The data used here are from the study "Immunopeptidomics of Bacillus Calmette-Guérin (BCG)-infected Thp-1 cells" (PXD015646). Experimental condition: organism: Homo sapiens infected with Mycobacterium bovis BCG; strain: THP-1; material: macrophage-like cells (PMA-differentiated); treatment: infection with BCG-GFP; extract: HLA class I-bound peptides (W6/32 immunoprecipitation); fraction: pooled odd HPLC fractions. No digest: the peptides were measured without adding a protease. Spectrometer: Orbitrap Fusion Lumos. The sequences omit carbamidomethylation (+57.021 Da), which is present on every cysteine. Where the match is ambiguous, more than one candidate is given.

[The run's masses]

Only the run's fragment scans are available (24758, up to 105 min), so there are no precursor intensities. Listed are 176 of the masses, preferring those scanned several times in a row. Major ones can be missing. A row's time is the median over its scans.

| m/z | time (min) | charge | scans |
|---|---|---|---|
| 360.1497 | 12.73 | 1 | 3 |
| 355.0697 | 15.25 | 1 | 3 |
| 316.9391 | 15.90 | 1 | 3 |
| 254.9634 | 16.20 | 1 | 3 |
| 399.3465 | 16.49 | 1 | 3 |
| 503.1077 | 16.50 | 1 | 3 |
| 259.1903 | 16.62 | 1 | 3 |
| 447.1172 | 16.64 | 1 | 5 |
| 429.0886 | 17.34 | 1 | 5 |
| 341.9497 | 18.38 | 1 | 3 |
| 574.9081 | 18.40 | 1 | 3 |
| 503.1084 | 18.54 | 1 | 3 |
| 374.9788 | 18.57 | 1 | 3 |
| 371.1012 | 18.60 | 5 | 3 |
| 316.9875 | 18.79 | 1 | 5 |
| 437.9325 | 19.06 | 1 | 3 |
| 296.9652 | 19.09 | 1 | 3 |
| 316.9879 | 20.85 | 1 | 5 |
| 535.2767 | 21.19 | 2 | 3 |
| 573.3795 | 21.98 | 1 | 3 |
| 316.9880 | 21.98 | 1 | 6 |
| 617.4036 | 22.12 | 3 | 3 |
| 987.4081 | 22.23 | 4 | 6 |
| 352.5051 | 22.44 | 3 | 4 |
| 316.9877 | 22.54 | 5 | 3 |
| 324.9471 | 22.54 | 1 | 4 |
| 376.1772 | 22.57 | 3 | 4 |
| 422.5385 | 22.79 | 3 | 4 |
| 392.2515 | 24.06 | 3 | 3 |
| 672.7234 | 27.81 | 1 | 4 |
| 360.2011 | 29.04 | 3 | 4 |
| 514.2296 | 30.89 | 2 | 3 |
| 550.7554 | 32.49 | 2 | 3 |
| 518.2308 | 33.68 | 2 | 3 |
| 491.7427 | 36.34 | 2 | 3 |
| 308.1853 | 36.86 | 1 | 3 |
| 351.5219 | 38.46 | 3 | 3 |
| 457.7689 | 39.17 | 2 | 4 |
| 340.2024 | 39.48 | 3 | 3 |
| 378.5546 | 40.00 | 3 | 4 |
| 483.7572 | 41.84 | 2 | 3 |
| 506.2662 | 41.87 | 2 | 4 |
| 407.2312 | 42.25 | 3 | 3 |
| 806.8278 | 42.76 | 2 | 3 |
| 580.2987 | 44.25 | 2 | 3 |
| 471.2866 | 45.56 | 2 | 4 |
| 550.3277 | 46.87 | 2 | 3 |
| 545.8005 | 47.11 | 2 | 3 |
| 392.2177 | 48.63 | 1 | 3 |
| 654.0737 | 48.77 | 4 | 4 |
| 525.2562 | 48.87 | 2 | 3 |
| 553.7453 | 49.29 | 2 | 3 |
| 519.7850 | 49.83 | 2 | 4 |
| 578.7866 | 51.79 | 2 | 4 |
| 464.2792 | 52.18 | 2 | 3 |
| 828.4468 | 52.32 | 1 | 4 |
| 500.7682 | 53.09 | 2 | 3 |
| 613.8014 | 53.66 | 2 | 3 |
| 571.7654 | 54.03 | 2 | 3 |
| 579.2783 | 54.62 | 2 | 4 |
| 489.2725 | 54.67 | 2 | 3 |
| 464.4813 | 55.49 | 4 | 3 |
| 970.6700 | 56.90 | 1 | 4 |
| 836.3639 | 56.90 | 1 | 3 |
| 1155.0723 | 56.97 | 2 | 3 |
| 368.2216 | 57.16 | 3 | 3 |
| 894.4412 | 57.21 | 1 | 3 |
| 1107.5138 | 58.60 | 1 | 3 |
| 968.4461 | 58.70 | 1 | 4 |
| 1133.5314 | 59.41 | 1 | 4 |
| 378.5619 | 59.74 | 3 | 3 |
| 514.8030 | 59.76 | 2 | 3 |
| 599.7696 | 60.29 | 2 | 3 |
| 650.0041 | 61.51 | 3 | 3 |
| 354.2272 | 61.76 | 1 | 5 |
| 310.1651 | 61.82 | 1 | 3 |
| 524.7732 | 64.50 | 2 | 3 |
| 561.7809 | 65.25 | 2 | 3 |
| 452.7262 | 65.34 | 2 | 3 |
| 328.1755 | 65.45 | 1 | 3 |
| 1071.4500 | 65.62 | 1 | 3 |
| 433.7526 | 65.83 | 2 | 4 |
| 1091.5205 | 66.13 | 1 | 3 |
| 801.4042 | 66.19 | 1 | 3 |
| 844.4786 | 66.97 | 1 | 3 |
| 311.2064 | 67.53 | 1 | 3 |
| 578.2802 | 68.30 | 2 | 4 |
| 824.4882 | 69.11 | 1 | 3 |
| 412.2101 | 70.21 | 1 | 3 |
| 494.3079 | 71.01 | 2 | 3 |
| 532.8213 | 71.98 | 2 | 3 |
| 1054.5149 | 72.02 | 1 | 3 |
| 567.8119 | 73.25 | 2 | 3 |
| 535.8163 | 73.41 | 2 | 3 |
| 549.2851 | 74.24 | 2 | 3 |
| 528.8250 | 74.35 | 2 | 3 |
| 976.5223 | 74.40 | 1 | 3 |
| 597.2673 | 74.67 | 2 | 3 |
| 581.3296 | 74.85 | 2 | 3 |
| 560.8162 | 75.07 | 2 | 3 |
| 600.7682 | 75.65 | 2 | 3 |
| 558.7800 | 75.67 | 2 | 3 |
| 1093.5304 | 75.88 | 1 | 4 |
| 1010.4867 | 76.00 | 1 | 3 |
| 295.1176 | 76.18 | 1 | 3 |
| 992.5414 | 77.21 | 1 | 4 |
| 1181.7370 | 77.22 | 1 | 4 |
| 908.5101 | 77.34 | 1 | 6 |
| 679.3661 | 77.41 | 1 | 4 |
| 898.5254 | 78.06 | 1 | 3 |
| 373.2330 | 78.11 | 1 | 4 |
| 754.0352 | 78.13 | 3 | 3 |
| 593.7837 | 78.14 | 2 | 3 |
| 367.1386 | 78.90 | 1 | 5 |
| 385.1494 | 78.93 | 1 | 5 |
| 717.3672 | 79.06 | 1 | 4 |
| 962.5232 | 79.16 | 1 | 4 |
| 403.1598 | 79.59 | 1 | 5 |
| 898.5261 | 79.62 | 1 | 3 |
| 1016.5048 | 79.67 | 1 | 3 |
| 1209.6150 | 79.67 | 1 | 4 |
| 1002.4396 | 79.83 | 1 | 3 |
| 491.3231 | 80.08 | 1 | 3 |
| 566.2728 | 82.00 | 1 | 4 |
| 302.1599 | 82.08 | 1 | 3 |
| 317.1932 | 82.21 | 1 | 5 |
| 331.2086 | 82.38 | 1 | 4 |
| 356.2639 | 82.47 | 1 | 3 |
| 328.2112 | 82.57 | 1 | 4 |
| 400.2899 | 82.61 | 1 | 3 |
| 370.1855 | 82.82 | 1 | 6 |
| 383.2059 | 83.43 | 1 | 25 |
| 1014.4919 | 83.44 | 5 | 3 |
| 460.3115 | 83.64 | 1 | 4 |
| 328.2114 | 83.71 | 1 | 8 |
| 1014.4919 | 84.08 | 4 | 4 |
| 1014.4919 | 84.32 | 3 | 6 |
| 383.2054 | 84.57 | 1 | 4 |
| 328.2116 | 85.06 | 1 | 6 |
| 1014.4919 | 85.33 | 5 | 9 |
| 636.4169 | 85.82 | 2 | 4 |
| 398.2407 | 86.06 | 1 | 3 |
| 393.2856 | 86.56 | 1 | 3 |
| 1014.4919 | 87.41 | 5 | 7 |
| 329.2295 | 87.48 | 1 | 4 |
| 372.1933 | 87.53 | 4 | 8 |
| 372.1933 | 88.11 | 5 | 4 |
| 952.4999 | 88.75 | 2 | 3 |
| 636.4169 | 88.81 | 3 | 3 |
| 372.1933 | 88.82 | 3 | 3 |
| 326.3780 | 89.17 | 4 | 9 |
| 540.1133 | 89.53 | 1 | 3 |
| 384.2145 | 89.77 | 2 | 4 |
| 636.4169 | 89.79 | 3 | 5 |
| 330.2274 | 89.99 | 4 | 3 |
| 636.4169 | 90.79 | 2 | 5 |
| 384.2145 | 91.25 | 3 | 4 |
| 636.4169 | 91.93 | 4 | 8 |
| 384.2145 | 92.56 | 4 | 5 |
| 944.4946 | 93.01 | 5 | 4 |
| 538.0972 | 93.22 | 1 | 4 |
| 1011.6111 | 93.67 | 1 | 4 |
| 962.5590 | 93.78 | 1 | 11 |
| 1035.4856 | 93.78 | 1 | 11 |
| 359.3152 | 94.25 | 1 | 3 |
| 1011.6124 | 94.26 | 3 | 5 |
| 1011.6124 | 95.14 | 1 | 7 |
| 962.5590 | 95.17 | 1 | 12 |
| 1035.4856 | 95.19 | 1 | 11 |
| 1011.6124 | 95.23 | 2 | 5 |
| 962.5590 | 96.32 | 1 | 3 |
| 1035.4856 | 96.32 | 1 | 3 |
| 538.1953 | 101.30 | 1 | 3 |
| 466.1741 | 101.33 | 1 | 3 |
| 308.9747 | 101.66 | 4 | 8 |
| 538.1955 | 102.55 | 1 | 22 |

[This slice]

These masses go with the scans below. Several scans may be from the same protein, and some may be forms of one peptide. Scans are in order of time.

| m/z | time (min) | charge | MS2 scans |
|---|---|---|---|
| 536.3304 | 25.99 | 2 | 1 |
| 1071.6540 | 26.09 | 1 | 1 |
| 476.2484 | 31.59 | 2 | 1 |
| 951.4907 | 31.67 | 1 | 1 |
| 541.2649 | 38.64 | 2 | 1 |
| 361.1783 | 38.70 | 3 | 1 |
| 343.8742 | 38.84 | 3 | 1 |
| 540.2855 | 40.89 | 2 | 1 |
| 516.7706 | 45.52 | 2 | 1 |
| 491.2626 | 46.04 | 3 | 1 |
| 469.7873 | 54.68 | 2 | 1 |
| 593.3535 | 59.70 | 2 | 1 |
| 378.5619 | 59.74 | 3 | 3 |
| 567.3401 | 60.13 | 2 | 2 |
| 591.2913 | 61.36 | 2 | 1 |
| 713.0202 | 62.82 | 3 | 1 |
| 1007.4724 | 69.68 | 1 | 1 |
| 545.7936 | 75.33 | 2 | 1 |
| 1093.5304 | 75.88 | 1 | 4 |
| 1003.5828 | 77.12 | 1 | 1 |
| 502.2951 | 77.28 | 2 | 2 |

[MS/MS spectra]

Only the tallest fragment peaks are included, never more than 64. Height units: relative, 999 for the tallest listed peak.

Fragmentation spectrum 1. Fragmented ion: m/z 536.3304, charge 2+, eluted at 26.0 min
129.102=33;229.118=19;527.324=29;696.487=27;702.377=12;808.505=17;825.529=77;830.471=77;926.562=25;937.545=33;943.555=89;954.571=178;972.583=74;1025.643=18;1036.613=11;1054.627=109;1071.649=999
Proposed peptides:
* KLKRAVEEV [firm]
Source protein: KH domain-containing RNA-binding protein QKI (QKI, Q96PU8, Homo sapiens)
Peaks accounted for: 1071.649 precursor; 954.571 b8; 943.555 y8; 830.471 y7; 825.529 b7; 937.545 b8-NH3; 527.324 precursor-H2O 2+; 696.487 b6; 229.118 y2-H2O; 808.505 b7-NH3; 702.377 y6

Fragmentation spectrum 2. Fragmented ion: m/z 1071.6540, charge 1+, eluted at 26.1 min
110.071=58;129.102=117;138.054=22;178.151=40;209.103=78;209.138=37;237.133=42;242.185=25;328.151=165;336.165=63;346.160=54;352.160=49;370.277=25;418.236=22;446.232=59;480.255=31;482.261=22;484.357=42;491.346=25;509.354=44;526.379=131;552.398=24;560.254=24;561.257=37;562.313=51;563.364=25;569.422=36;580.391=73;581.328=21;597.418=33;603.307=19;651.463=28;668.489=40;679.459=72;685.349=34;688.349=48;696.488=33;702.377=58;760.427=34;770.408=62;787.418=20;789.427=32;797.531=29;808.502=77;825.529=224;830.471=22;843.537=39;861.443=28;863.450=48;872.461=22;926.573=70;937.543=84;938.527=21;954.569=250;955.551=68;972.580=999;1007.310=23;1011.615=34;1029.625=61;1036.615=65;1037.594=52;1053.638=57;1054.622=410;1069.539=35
The same neutral mass as scan 1, at another charge and at about the same time. Shared peaks include that scan's b6, b7, b8, y6 and y7.
Proposed peptides:
* KLKRAVEEV [firm]
Source protein: KH domain-containing RNA-binding protein QKI (QKI, Q96PU8, Homo sapiens)
Peaks accounted for: 1054.622 precursor-NH3; 954.569 b8; 825.529 b7; 526.379 b4; 937.543 b8-NH3; 808.502 b7-NH3; 580.391 b5-NH3; 679.459 b6-NH3; 926.573 a8; 702.377 y6; 1053.638 precursor-H2O; 509.354 b4-NH3; 668.489 a6; 569.422 a5; 685.349 y6-NH3; 696.488 b6; 597.418 b5; 797.531 a7; 370.277 b3; 242.185 b2; 830.471 y7

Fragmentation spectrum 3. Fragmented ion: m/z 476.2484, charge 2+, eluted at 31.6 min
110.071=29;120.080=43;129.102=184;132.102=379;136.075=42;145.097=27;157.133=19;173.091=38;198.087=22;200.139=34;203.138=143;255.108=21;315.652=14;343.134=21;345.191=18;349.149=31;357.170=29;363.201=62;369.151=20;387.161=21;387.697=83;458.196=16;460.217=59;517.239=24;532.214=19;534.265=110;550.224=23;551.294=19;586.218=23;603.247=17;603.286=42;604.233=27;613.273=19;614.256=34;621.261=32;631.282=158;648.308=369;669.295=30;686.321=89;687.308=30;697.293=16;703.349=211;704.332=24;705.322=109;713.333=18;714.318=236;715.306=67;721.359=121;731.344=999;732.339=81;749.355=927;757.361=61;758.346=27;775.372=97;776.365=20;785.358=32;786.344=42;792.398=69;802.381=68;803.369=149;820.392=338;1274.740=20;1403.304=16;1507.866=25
Proposed peptides:
* KAYNGNTAL [firm]
Source protein: NF-kappa-B inhibitor zeta (NFKBIZ, Q9BYH8, Homo sapiens)
Peaks accounted for: 731.344 b7-H2O; 749.355 b7; 132.102 y1; 648.308 b6; 820.392 b8; 631.282 b6-NH3; 803.369 b8-NH3; 203.138 y2; 721.359 a7; 534.265 b5; 792.398 a8; 802.381 b8-H2O; 363.201 b3; 460.217 b4-NH3; 136.075 imm Y; 173.091 internal TA; 200.139 b2; 349.149 internal AYN; 145.097 internal TA-CO; 517.239 b5-NH3; 387.161 internal NGNT; 345.191 b3-H2O; 315.652 b6-H2O 2+

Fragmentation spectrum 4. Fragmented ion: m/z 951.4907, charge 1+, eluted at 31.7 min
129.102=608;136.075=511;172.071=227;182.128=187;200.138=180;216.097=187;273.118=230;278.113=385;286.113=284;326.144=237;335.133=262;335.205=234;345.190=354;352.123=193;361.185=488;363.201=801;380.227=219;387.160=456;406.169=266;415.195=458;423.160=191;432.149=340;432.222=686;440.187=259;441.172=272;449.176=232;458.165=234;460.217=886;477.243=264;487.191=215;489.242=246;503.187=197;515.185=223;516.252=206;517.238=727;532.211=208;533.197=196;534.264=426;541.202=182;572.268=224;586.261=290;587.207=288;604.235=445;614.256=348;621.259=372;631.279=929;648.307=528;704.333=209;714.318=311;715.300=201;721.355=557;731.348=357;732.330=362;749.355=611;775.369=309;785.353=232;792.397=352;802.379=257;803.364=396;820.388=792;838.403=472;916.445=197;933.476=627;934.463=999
Same neutral mass as scan 3, in a different charge state and at about the same time. The peaks in common include that scan's b2, b3, b5, b6, b7 and b8.
Proposed peptides:
* KAYNGNTAL [firm]
Source protein: NF-kappa-B inhibitor zeta (NFKBIZ, Q9BYH8, Homo sapiens)
Peaks accounted for: 934.463 precursor-NH3; 631.279 b6-NH3; 460.217 b4-NH3; 363.201 b3; 820.388 b8; 517.238 b5-NH3; 933.476 precursor-H2O; 749.355 b7; 721.355 a7; 648.307 b6; 136.075 imm Y; 387.160 internal NGNT; 534.264 b5; 803.364 b8-NH3; 278.113 internal YN; 732.330 b7-NH3; 731.348 b7-H2O; 792.397 a8; 286.113 internal NGN; 406.169 internal AYNG; 477.243 b4; 335.133 internal YNG; 802.379 b8-H2O; 335.205 a3; 449.176 internal YNGN; 273.118 internal GNT; 172.071 internal NG; 572.268 y6-NH3; 516.252 b5-H2O; 216.097 internal NT; 200.138 b2

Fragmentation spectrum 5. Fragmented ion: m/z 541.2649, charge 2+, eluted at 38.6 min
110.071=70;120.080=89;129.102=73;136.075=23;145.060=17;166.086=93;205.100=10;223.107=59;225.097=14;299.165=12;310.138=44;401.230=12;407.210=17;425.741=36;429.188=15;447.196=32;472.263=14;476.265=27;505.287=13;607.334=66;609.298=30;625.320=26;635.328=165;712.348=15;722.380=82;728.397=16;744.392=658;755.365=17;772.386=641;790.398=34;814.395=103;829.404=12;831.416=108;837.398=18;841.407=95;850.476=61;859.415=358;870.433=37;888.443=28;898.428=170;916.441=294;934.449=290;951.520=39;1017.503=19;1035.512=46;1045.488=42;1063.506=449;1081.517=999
Proposed peptides:
* FPRAYHSGF [firm]
Source protein: Lysine-specific demethylase 5A (KDM5A, P29375, Homo sapiens) (or a close relative)
Peaks accounted for: 1081.517 precursor; 744.392 a6; 772.386 b6; 859.415 b7; 916.441 b8; 934.449 y8; 898.428 b8-H2O; 635.328 b5; 841.407 b7-H2O; 166.086 y1; 120.080 imm F; 110.071 imm H; 607.334 a5; 223.107 y2; 310.138 y3; 447.196 y4; 888.443 a8; 625.320 internal PRAYH; 136.075 imm Y; 837.398 y7; 145.060 internal SG; 755.365 b6-NH3; 429.188 y4-H2O; 712.348 internal PRAYHS; 472.263 b4; 225.097 internal HS; 401.230 b3

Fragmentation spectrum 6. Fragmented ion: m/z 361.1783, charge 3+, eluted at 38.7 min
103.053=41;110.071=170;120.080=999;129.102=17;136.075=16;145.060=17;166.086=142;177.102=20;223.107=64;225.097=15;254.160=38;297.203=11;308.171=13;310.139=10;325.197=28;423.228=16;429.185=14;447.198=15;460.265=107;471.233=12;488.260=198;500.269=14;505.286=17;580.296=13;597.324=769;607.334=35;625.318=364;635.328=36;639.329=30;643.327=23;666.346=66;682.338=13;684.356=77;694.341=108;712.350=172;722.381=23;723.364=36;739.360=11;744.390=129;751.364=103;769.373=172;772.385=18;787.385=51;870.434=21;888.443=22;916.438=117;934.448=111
The same neutral mass as scan 5, at another charge and at about the same time. Shared peaks include scan 5's b5, b6, b8, y1, y2, y3, y4 and y8.
Proposed peptides:
* FPRAYHSGF [firm]
Source protein: Lysine-specific demethylase 5A (KDM5A, P29375, Homo sapiens) (or a close relative)
Peaks accounted for: 120.080 imm F; 625.318 internal PRAYH; 488.260 internal PRAY; 712.350 internal PRAYHS; 110.071 imm H; 166.086 y1; 744.390 a6; 916.438 b8; 934.448 y8; 223.107 y2; 635.328 b5; 607.334 a5; 325.197 internal PRA; 888.443 a8; 772.385 b6; 136.075 imm Y; 447.198 y4; 429.185 y4-H2O; 310.139 y3

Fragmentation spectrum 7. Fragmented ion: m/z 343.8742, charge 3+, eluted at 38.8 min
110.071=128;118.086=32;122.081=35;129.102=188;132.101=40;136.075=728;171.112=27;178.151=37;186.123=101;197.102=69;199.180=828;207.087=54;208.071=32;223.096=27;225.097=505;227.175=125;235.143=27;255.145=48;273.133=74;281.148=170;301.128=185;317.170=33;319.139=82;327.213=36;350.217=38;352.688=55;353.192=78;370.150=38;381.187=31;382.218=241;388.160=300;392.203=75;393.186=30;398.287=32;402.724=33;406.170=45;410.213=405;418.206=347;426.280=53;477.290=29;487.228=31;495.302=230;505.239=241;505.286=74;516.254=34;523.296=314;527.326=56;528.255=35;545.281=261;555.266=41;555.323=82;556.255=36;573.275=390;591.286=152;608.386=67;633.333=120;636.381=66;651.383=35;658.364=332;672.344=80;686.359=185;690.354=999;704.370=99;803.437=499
Proposed peptides:
* IILGKSHYV [firm]
Source protein: 26S proteasome non-ATPase regulatory subunit 2 (PSMD2, Q13200, Homo sapiens)
Peaks accounted for: 690.354 y6; 199.180 a2; 136.075 imm Y; 225.097 internal SH; 803.437 y7; 410.213 internal GKSH; 418.206 y3; 388.160 internal SHY; 505.239 y4; 301.128 internal HY; 281.148 y2; 110.071 imm H; 227.175 b2; 633.333 y5; 186.123 internal GK; 672.344 y6-H2O; 353.192 internal KSH; 273.133 internal HY-CO; 197.102 internal SH-CO; 207.087 internal SH-H2O; 370.150 internal SHY-H2O; 516.254 internal KSHY; 317.170 y5 2+; 118.086 y1; 487.228 y4-H2O; 171.112 internal LG

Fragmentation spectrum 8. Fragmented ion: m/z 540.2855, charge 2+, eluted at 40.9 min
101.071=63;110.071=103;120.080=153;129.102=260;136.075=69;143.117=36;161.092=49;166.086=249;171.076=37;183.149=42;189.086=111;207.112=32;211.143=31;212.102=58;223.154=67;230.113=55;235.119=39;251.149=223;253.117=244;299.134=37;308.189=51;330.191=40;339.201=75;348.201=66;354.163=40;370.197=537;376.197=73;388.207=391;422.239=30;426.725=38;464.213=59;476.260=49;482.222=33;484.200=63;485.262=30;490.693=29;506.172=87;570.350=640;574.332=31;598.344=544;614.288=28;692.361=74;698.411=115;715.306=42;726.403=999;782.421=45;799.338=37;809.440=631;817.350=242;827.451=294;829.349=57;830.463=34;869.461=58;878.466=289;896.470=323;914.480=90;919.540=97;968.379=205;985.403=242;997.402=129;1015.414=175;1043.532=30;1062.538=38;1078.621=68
Proposed peptides:
* HLHPIQTSF [firm]
Source protein: Nuclear pore membrane glycoprotein 210 (NUP210, Q8TEM1, Homo sapiens)
Peaks accounted for: 726.403 b6; 570.350 a5; 809.440 b7-H2O; 598.344 b5; 370.197 b3-H2O; 388.207 b3; 896.470 b8-H2O; 827.451 b7; 166.086 y1; 253.117 y2; 251.149 b2; 120.080 imm F; 698.411 a6; 189.086 internal TS; 110.071 imm H; 914.480 b8; 339.201 internal PIQ; 692.361 y6; 223.154 a2; 348.201 internal LHP; 101.071 imm Q; 464.213 y4-H2O; 212.102 internal QT-H2O; 230.113 internal QT; 161.092 internal TS-CO; 476.260 internal HPIQ; 183.149 internal PI-CO; 354.163 y3; 235.119 internal HP; 171.076 internal TS-H2O; 482.222 y4; 211.143 internal PI; 485.262 b4

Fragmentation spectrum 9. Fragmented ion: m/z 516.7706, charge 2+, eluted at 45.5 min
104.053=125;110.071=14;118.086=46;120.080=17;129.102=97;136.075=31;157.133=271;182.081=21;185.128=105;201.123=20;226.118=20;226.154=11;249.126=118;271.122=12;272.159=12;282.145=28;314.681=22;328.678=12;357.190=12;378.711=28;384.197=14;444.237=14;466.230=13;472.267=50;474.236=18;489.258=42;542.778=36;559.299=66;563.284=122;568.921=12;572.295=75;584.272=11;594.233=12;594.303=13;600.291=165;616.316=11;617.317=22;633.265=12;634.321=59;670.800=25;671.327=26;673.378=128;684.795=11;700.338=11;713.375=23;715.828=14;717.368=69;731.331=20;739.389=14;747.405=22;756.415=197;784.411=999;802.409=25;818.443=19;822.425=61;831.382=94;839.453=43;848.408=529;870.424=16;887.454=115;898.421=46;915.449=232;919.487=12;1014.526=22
Proposed peptides:
* AIMRSPQMV [firm]
Source protein: Catenin beta-1 (CTNNB1, P35222, Homo sapiens)
Peaks accounted for: 784.411 b7; 848.408 y7; 157.133 a2; 915.449 b8; 756.415 a7; 104.053 imm M; 249.126 y2; 887.454 a8; 185.128 b2; 831.382 y7-NH3; 717.368 y6; 559.299 b5; 472.267 b4; 118.086 y1; 898.421 b8-NH3; 226.118 internal PQ; 474.236 y4; 384.197 b7-NH3 2+; 328.678 b6 2+; 700.338 y6-NH3

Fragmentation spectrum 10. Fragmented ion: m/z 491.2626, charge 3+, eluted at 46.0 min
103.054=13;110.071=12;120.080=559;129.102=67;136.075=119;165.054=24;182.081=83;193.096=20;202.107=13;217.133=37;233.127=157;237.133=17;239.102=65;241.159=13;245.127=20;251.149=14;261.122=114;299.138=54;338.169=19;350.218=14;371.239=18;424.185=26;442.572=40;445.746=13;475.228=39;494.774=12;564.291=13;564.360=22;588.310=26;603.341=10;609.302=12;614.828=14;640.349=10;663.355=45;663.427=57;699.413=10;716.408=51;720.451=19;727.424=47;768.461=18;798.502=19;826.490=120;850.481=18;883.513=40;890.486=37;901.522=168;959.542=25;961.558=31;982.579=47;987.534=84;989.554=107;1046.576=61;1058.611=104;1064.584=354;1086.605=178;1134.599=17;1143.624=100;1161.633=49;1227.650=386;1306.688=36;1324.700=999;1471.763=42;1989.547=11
Proposed peptides:
* FPYYGKKLHVGY [firm]
Source protein: Sodium/potassium-transporting ATPase subunit beta-3 (ATP1B3, P54709, Homo sapiens)
Peaks accounted for: 1324.700 y11; 120.080 imm F; 1227.650 y10; 1064.584 y9; 901.522 y8; 233.127 internal PY-CO; 136.075 imm Y; 261.122 internal PY; 182.081 y1; 239.102 y2; 716.408 y6; 1471.763 precursor; 475.228 y4; 217.133 a2; 588.310 y5; 424.185 internal PYY; 245.127 b2; 338.169 y3; 1134.599 b9; 237.133 internal HV; 251.149 internal LH; 350.218 internal LHV; 110.071 imm H; 609.302 internal PYYGK

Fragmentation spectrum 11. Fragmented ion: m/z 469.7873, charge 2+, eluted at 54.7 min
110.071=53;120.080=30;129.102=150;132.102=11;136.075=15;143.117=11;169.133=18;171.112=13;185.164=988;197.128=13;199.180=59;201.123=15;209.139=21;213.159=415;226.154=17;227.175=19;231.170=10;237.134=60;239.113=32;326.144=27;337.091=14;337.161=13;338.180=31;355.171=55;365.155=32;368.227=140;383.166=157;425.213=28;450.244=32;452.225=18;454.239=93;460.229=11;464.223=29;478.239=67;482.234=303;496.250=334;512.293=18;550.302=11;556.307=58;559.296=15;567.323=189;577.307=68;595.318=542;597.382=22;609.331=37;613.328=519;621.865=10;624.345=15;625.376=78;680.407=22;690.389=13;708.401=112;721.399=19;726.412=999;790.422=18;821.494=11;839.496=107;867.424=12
Proposed peptides:
* VIIGSTHVL [firm]
Source protein: Syntaxin-binding protein 3 (STXBP3, O00186, Homo sapiens)
Peaks accounted for: 726.412 y7; 185.164 a2; 595.318 y6-H2O; 613.328 y6; 213.159 b2; 383.166 internal GSTH; 368.227 y3; 708.401 b7; 839.496 y8; 237.134 internal HV; 199.180 internal II-CO; 556.307 y5; 110.071 imm H; 239.113 internal TH; 338.180 internal THV; 425.213 internal STHV; 326.144 internal STH; 680.407 a7; 209.139 internal HV-CO; 227.175 internal II; 171.112 internal IG; 690.389 b7-H2O; 132.102 y1; 143.117 internal IG-CO; 231.170 y2

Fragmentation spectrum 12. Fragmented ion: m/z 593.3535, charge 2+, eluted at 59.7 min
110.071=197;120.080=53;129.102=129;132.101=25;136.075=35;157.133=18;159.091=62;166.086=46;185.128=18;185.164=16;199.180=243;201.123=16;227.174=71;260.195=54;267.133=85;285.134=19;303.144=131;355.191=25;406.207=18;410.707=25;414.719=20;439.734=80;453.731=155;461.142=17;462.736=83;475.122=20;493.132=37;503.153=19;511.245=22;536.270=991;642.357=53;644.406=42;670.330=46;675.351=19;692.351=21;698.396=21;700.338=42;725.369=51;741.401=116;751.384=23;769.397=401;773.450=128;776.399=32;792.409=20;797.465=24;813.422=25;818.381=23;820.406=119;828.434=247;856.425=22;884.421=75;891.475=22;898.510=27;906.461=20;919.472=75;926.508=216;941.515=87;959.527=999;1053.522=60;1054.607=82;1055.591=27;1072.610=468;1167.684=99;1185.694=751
Proposed peptides:
* LLWERVEKL [firm]
Source protein: Mitogen-activated protein kinase kinase kinase kinase 4 (MAP4K4, O95819, Homo sapiens)
Peaks accounted for: 959.527 y7; 1185.694 precursor; 1072.610 y8; 199.180 a2; 926.508 b7; 773.450 y6; 941.515 y7-H2O; 1054.607 b8; 227.174 b2; 159.091 imm W; 260.195 y2; 644.406 y5; 898.510 a7; 1055.591 y8-NH3; 132.101 y1; 797.465 b6; 698.396 b5

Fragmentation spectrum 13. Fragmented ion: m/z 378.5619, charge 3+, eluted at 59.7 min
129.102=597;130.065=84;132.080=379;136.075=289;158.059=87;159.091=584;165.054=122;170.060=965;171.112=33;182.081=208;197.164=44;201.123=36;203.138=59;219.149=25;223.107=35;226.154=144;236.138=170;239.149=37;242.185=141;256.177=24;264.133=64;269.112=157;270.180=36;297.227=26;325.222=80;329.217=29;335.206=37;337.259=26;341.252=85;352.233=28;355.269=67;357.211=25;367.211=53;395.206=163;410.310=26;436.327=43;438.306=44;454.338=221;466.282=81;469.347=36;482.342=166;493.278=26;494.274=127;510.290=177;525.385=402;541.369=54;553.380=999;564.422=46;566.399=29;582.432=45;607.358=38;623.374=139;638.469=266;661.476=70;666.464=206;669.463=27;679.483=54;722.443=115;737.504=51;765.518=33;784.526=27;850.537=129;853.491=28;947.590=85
Proposed peptides:
* WPKVLKISY [firm]
Source protein: Band 4.1-like protein 3 (EPB41L3, Q9Y2J2, Homo sapiens) (or a close relative)
Peaks accounted for: 159.091 imm W; 136.075 imm Y; 454.338 internal VLKI; 182.081 y1; 510.290 y4; 395.206 b3-NH3; 269.112 y2; 623.374 y5; 850.537 y7; 494.274 b4-NH3; 722.443 y6; 947.590 y8; 341.252 internal KVL; 325.222 internal PKV; 355.269 internal LKI; 679.483 internal PKVLKI; 438.306 internal PKVL; 607.358 b5-NH3; 469.347 internal KVLK; 329.217 internal KIS; 566.399 internal PKVLK

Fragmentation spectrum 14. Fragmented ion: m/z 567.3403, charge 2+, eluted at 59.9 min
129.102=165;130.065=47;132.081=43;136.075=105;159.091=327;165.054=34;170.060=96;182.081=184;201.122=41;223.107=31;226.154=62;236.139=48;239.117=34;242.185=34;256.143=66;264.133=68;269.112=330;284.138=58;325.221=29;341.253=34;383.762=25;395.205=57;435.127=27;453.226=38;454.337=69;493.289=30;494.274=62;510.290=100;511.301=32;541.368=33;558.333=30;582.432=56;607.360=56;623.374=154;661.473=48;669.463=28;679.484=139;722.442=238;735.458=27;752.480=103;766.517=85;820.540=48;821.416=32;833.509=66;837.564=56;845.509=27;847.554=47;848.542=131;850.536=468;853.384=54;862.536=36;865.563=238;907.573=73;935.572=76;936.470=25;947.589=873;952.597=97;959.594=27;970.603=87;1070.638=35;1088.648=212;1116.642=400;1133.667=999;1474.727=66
Same neutral mass as scan 13, at another charge and at about the same time. Recurring here: that scan's y1, y2, y4, y5, y6, y7 and y8.
Proposed peptides:
* WPKVLKISY [firm]
Source protein: Band 4.1-like protein 3 (EPB41L3, Q9Y2J2, Homo sapiens) (or a close relative)
Peaks accounted for: 1133.667 precursor; 947.589 y8; 850.536 y7; 269.112 y2; 159.091 imm W; 865.563 b7; 722.442 y6; 182.081 y1; 623.374 y5; 679.484 internal PKVLKI; 848.542 b7-NH3; 136.075 imm Y; 752.480 b6; 510.290 y4; 952.597 b8; 935.572 b8-NH3; 454.337 internal VLKI; 833.509 y7-NH3; 256.143 a2; 494.274 b4-NH3; 226.154 internal PK; 284.138 b2; 395.205 b3-NH3; 607.360 b5-NH3; 837.564 a7; 847.554 b7-H2O; 201.122 internal IS; 341.253 internal KVL; 242.185 internal LK; 511.301 b4; 493.289 b4-H2O; 558.333 precursor-H2O 2+; 325.221 internal PKV; 735.458 b6-NH3

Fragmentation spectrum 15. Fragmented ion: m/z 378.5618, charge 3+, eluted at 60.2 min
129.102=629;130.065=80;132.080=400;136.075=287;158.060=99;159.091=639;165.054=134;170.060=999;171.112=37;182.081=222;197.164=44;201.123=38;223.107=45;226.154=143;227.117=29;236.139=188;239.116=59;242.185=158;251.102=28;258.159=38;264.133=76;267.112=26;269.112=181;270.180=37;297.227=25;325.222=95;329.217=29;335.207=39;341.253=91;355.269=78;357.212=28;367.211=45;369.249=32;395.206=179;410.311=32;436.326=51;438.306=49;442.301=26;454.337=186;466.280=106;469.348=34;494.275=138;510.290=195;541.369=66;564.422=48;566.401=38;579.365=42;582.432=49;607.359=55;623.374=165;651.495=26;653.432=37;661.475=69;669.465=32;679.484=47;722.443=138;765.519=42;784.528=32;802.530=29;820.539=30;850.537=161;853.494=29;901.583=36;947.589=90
The same precursor as scan 13. Recurring here: that scan's y1, y2, y4, y5, y6, y7 and y8.
Proposed peptides:
* WPKVLKISY [firm]
Source protein: Band 4.1-like protein 3 (EPB41L3, Q9Y2J2, Homo sapiens) (or a close relative)
Peaks accounted for: 159.091 imm W; 136.075 imm Y; 182.081 y1; 510.290 y4; 454.337 internal VLKI; 269.112 y2; 395.206 b3-NH3; 623.374 y5; 850.537 y7; 722.443 y6; 494.275 b4-NH3; 325.222 internal PKV; 341.253 internal KVL; 947.589 y8; 355.269 internal LKI; 607.359 b5-NH3; 438.306 internal PKVL; 679.484 internal PKVLKI; 566.401 internal PKVLK; 469.348 internal KVLK; 329.217 internal KIS; 251.102 y2-H2O; 442.301 internal LKIS

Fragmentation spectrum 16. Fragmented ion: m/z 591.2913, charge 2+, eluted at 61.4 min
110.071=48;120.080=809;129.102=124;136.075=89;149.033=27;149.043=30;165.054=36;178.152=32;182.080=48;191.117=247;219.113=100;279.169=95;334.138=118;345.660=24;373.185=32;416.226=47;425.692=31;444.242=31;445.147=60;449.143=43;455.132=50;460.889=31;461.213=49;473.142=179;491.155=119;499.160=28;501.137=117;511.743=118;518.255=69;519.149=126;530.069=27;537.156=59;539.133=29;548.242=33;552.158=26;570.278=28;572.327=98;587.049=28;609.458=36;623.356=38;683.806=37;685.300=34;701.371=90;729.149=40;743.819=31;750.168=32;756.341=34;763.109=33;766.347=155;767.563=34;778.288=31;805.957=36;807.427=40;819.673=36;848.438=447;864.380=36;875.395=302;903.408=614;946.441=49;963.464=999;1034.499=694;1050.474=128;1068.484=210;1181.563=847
Proposed peptides:
* FADFERHFL [firm]
Source protein: Kinesin-like protein KIF22 (KIF22, Q14807, Homo sapiens)
Peaks accounted for: 963.464 y7; 1181.563 precursor; 120.080 imm F; 1034.499 y8; 903.408 b7; 848.438 y6; 191.117 a2; 766.347 b6; 1050.474 b8; 334.138 b3; 219.113 b2; 572.327 y4; 279.169 y2; 701.371 y5; 946.441 y7-NH3; 110.071 imm H; 416.226 y3; 548.242 internal DFER; 570.278 internal FERH

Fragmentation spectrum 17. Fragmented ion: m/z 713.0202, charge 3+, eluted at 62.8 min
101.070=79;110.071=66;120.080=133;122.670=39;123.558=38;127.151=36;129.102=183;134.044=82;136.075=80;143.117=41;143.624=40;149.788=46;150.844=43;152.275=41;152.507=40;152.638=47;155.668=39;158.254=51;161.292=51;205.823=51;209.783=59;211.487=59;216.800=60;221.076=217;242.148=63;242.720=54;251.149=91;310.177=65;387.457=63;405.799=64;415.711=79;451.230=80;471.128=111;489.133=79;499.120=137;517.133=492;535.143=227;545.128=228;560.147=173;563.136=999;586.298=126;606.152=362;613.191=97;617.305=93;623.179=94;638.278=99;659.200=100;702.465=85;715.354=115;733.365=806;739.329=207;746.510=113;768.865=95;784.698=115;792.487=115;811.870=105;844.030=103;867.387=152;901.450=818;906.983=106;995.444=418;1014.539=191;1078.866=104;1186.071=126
Proposed peptides:
* LHSTFFPALQGAQTKMSASD [firm]
Source protein: Tryptophan--tRNA ligase, cytoplasmic (WARS1, P23381, Homo sapiens)
Peaks accounted for: 901.450 b8; 733.365 b6; 995.444 y10; 221.076 y2; 739.329 y7; 1014.539 b9; 867.387 y8; 120.080 imm F; 586.298 b5; 715.354 b6-H2O; 638.278 y6; 251.149 b2; 134.044 y1; 451.230 b8 2+; 101.070 imm Q; 415.711 b7 2+; 110.071 imm H

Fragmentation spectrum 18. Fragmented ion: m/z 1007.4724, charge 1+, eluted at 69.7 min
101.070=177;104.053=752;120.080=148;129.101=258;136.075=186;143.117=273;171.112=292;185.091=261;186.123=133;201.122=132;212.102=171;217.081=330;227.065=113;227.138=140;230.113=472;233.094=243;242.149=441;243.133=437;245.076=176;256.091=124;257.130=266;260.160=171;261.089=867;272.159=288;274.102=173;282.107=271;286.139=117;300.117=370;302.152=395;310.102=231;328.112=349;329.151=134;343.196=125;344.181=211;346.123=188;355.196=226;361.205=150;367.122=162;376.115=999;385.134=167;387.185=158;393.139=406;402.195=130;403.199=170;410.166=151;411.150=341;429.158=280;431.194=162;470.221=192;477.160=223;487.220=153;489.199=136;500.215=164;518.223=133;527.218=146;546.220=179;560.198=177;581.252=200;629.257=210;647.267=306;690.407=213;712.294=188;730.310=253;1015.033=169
Proposed peptides:
* GLMEDTTQL [firm]
Source protein: Tumor necrosis factor receptor superfamily member 21 (TNFRSF21, O75509, Homo sapiens)
Peaks accounted for: 104.053 imm M; 242.149 y2-H2O; 302.152 b3; 647.267 b6; 171.112 b2; 143.117 a2; 730.310 b7-H2O; 629.257 b6-H2O; 546.220 b5; 101.070 imm Q; 260.160 y2; 403.199 a4; 431.194 b4; 361.205 y3; 518.223 a5; 343.196 y3-H2O

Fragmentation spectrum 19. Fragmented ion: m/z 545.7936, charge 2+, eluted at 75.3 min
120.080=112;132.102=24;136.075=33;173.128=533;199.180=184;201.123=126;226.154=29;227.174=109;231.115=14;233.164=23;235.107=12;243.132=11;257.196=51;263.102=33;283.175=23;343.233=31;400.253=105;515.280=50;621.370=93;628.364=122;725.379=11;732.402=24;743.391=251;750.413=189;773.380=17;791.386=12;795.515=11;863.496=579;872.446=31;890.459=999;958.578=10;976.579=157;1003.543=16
Proposed peptides:
* SLFDLDGPKV [firm]
Source protein: PHD finger protein 23 (PHF23, Q9BUL5, Homo sapiens)
Peaks accounted for: 890.459 y8; 173.128 a2; 743.391 y7; 201.123 b2; 628.364 y6; 120.080 imm F; 400.253 y4; 515.280 y5; 263.102 internal FD; 872.446 y8-H2O; 343.233 y3; 226.154 internal PK; 283.175 internal GPK; 1003.543 y9; 235.107 internal FD-CO; 725.379 y7-H2O

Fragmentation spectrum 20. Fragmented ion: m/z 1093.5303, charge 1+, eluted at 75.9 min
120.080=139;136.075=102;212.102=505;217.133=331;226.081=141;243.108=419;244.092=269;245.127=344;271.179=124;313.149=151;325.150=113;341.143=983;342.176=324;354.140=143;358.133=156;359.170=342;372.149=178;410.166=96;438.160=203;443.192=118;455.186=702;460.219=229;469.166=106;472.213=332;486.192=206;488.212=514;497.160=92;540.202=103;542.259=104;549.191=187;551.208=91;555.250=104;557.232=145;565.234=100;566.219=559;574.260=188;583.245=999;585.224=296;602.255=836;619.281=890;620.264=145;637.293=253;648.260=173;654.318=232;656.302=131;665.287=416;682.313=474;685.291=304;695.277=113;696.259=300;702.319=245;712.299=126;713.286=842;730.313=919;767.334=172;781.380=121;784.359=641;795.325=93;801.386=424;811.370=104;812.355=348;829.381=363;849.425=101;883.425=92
Proposed peptides:
* FPNENQVVF [firm]
Source protein: Endoplasmic reticulum resident protein 44 (ERP44, Q9BS26, Homo sapiens)
Peaks accounted for: 583.245 internal PNENQ; 341.143 internal PNE; 730.313 b6; 713.286 b6-NH3; 602.255 b5; 455.186 internal PNEN; 488.212 b4; 682.313 internal PNENQV; 801.386 a7; 829.381 b7; 812.355 b7-NH3; 245.127 b2; 359.170 b3; 217.133 a2; 342.176 internal NQV; 585.224 b5-NH3; 702.319 a6; 460.219 a4; 486.192 internal NENQ; 574.260 a5; 372.149 internal ENQ; 358.133 internal NEN; 354.140 internal ENQ-H2O; 120.080 imm F; 712.299 b6-H2O; 811.370 b7-H2O

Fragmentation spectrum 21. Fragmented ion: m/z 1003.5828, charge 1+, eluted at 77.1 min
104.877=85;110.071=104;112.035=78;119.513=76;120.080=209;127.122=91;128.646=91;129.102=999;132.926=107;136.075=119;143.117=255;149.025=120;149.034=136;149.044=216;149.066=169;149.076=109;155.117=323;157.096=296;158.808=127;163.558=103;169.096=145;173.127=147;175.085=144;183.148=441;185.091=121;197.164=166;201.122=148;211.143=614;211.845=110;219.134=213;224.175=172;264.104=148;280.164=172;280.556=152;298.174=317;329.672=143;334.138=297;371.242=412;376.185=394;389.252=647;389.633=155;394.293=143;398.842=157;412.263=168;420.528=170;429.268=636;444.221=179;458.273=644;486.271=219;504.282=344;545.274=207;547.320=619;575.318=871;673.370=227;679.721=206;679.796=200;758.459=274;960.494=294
Proposed peptides:
* KLFDAPLSI [firm]
Source protein: WASH complex subunit 1 (WASHC1, A8K0Z3, Homo sapiens) (or a close relative)
Peaks accounted for: 575.318 b5; 389.252 b3; 429.268 y4; 547.320 a5; 376.185 internal LFD; 504.282 b4; 298.174 internal PLS; 334.138 internal FDA; 486.271 b4-H2O; 219.134 y2; 120.080 imm F; 280.164 internal PLS-H2O; 201.122 y2-H2O

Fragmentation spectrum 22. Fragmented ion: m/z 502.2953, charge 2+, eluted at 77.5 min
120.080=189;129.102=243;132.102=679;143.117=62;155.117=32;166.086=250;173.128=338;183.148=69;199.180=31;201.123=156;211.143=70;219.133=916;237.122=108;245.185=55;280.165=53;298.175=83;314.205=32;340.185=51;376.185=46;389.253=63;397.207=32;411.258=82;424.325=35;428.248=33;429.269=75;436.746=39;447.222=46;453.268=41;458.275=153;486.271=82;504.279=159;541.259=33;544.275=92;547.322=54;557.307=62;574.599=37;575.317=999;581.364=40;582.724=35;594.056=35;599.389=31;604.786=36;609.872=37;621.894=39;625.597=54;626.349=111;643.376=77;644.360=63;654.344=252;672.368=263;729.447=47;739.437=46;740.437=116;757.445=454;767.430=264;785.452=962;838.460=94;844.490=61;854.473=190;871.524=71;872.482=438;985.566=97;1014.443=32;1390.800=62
Same neutral mass as scan 21, at another charge and at about the same time. Shared peaks include that scan's b3, b4, b5, y2 and y4.
Proposed peptides:
* KLFDAPLSI [firm]
Source protein: WASH complex subunit 1 (WASHC1, A8K0Z3, Homo sapiens) (or a close relative)
Peaks accounted for: 575.317 b5; 785.452 b7; 219.133 y2; 132.102 y1; 872.482 b8; 672.368 b6; 854.473 b8-H2O; 120.080 imm F; 504.279 b4; 201.123 y2-H2O; 298.175 internal PLS; 486.271 b4-H2O; 411.258 y4-H2O; 429.269 y4; 211.143 internal PL; 183.148 internal PL-CO; 389.253 b3; 557.307 b5-H2O; 844.490 a8; 547.322 a5; 280.165 internal PLS-H2O; 376.185 internal LFD; 447.222 internal LFDA; 436.746 b8 2+; 397.207 internal DAPL; 314.205 y3-H2O

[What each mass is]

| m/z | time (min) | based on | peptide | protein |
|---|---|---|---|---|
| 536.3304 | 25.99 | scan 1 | KLKRAVEEV | QKI |
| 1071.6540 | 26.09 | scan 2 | KLKRAVEEV | QKI |
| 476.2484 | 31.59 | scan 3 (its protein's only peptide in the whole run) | KAYNGNTAL | NFKBIZ (rests on one peptide) |
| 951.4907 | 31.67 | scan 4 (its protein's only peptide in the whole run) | KAYNGNTAL | NFKBIZ (rests on one peptide) |
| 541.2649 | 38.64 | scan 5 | FPRAYHSGF | KDM5A (or a close relative) |
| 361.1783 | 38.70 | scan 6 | FPRAYHSGF | KDM5A (or a close relative) |
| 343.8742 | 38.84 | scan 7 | IILGKSHYV | PSMD2 |
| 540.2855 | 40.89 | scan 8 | HLHPIQTSF | NUP210 |
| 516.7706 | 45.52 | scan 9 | AIMRSPQMV | CTNNB1 |
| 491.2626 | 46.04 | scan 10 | FPYYGKKLHVGY | ATP1B3 |
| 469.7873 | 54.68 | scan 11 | VIIGSTHVL | STXBP3 |
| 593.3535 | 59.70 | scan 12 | LLWERVEKL | MAP4K4 |
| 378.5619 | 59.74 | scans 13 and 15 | WPKVLKISY | EPB41L3 (or a close relative) |
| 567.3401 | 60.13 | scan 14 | WPKVLKISY | EPB41L3 (or a close relative) |
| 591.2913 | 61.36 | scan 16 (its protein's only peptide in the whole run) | FADFERHFL | KIF22 (rests on one peptide) |
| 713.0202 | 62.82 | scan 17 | LHSTFFPALQGAQTKMSASD | WARS1 |
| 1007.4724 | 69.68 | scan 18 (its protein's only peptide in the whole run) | GLMEDTTQL | TNFRSF21 (rests on one peptide) |
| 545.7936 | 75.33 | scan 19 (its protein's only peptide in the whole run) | SLFDLDGPKV | PHF23 (rests on one peptide) |
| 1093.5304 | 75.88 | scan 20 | FPNENQVVF | ERP44 |
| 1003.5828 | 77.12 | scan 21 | KLFDAPLSI | WASHC1 (or a close relative) |
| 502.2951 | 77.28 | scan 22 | KLFDAPLSI | WASHC1 (or a close relative) |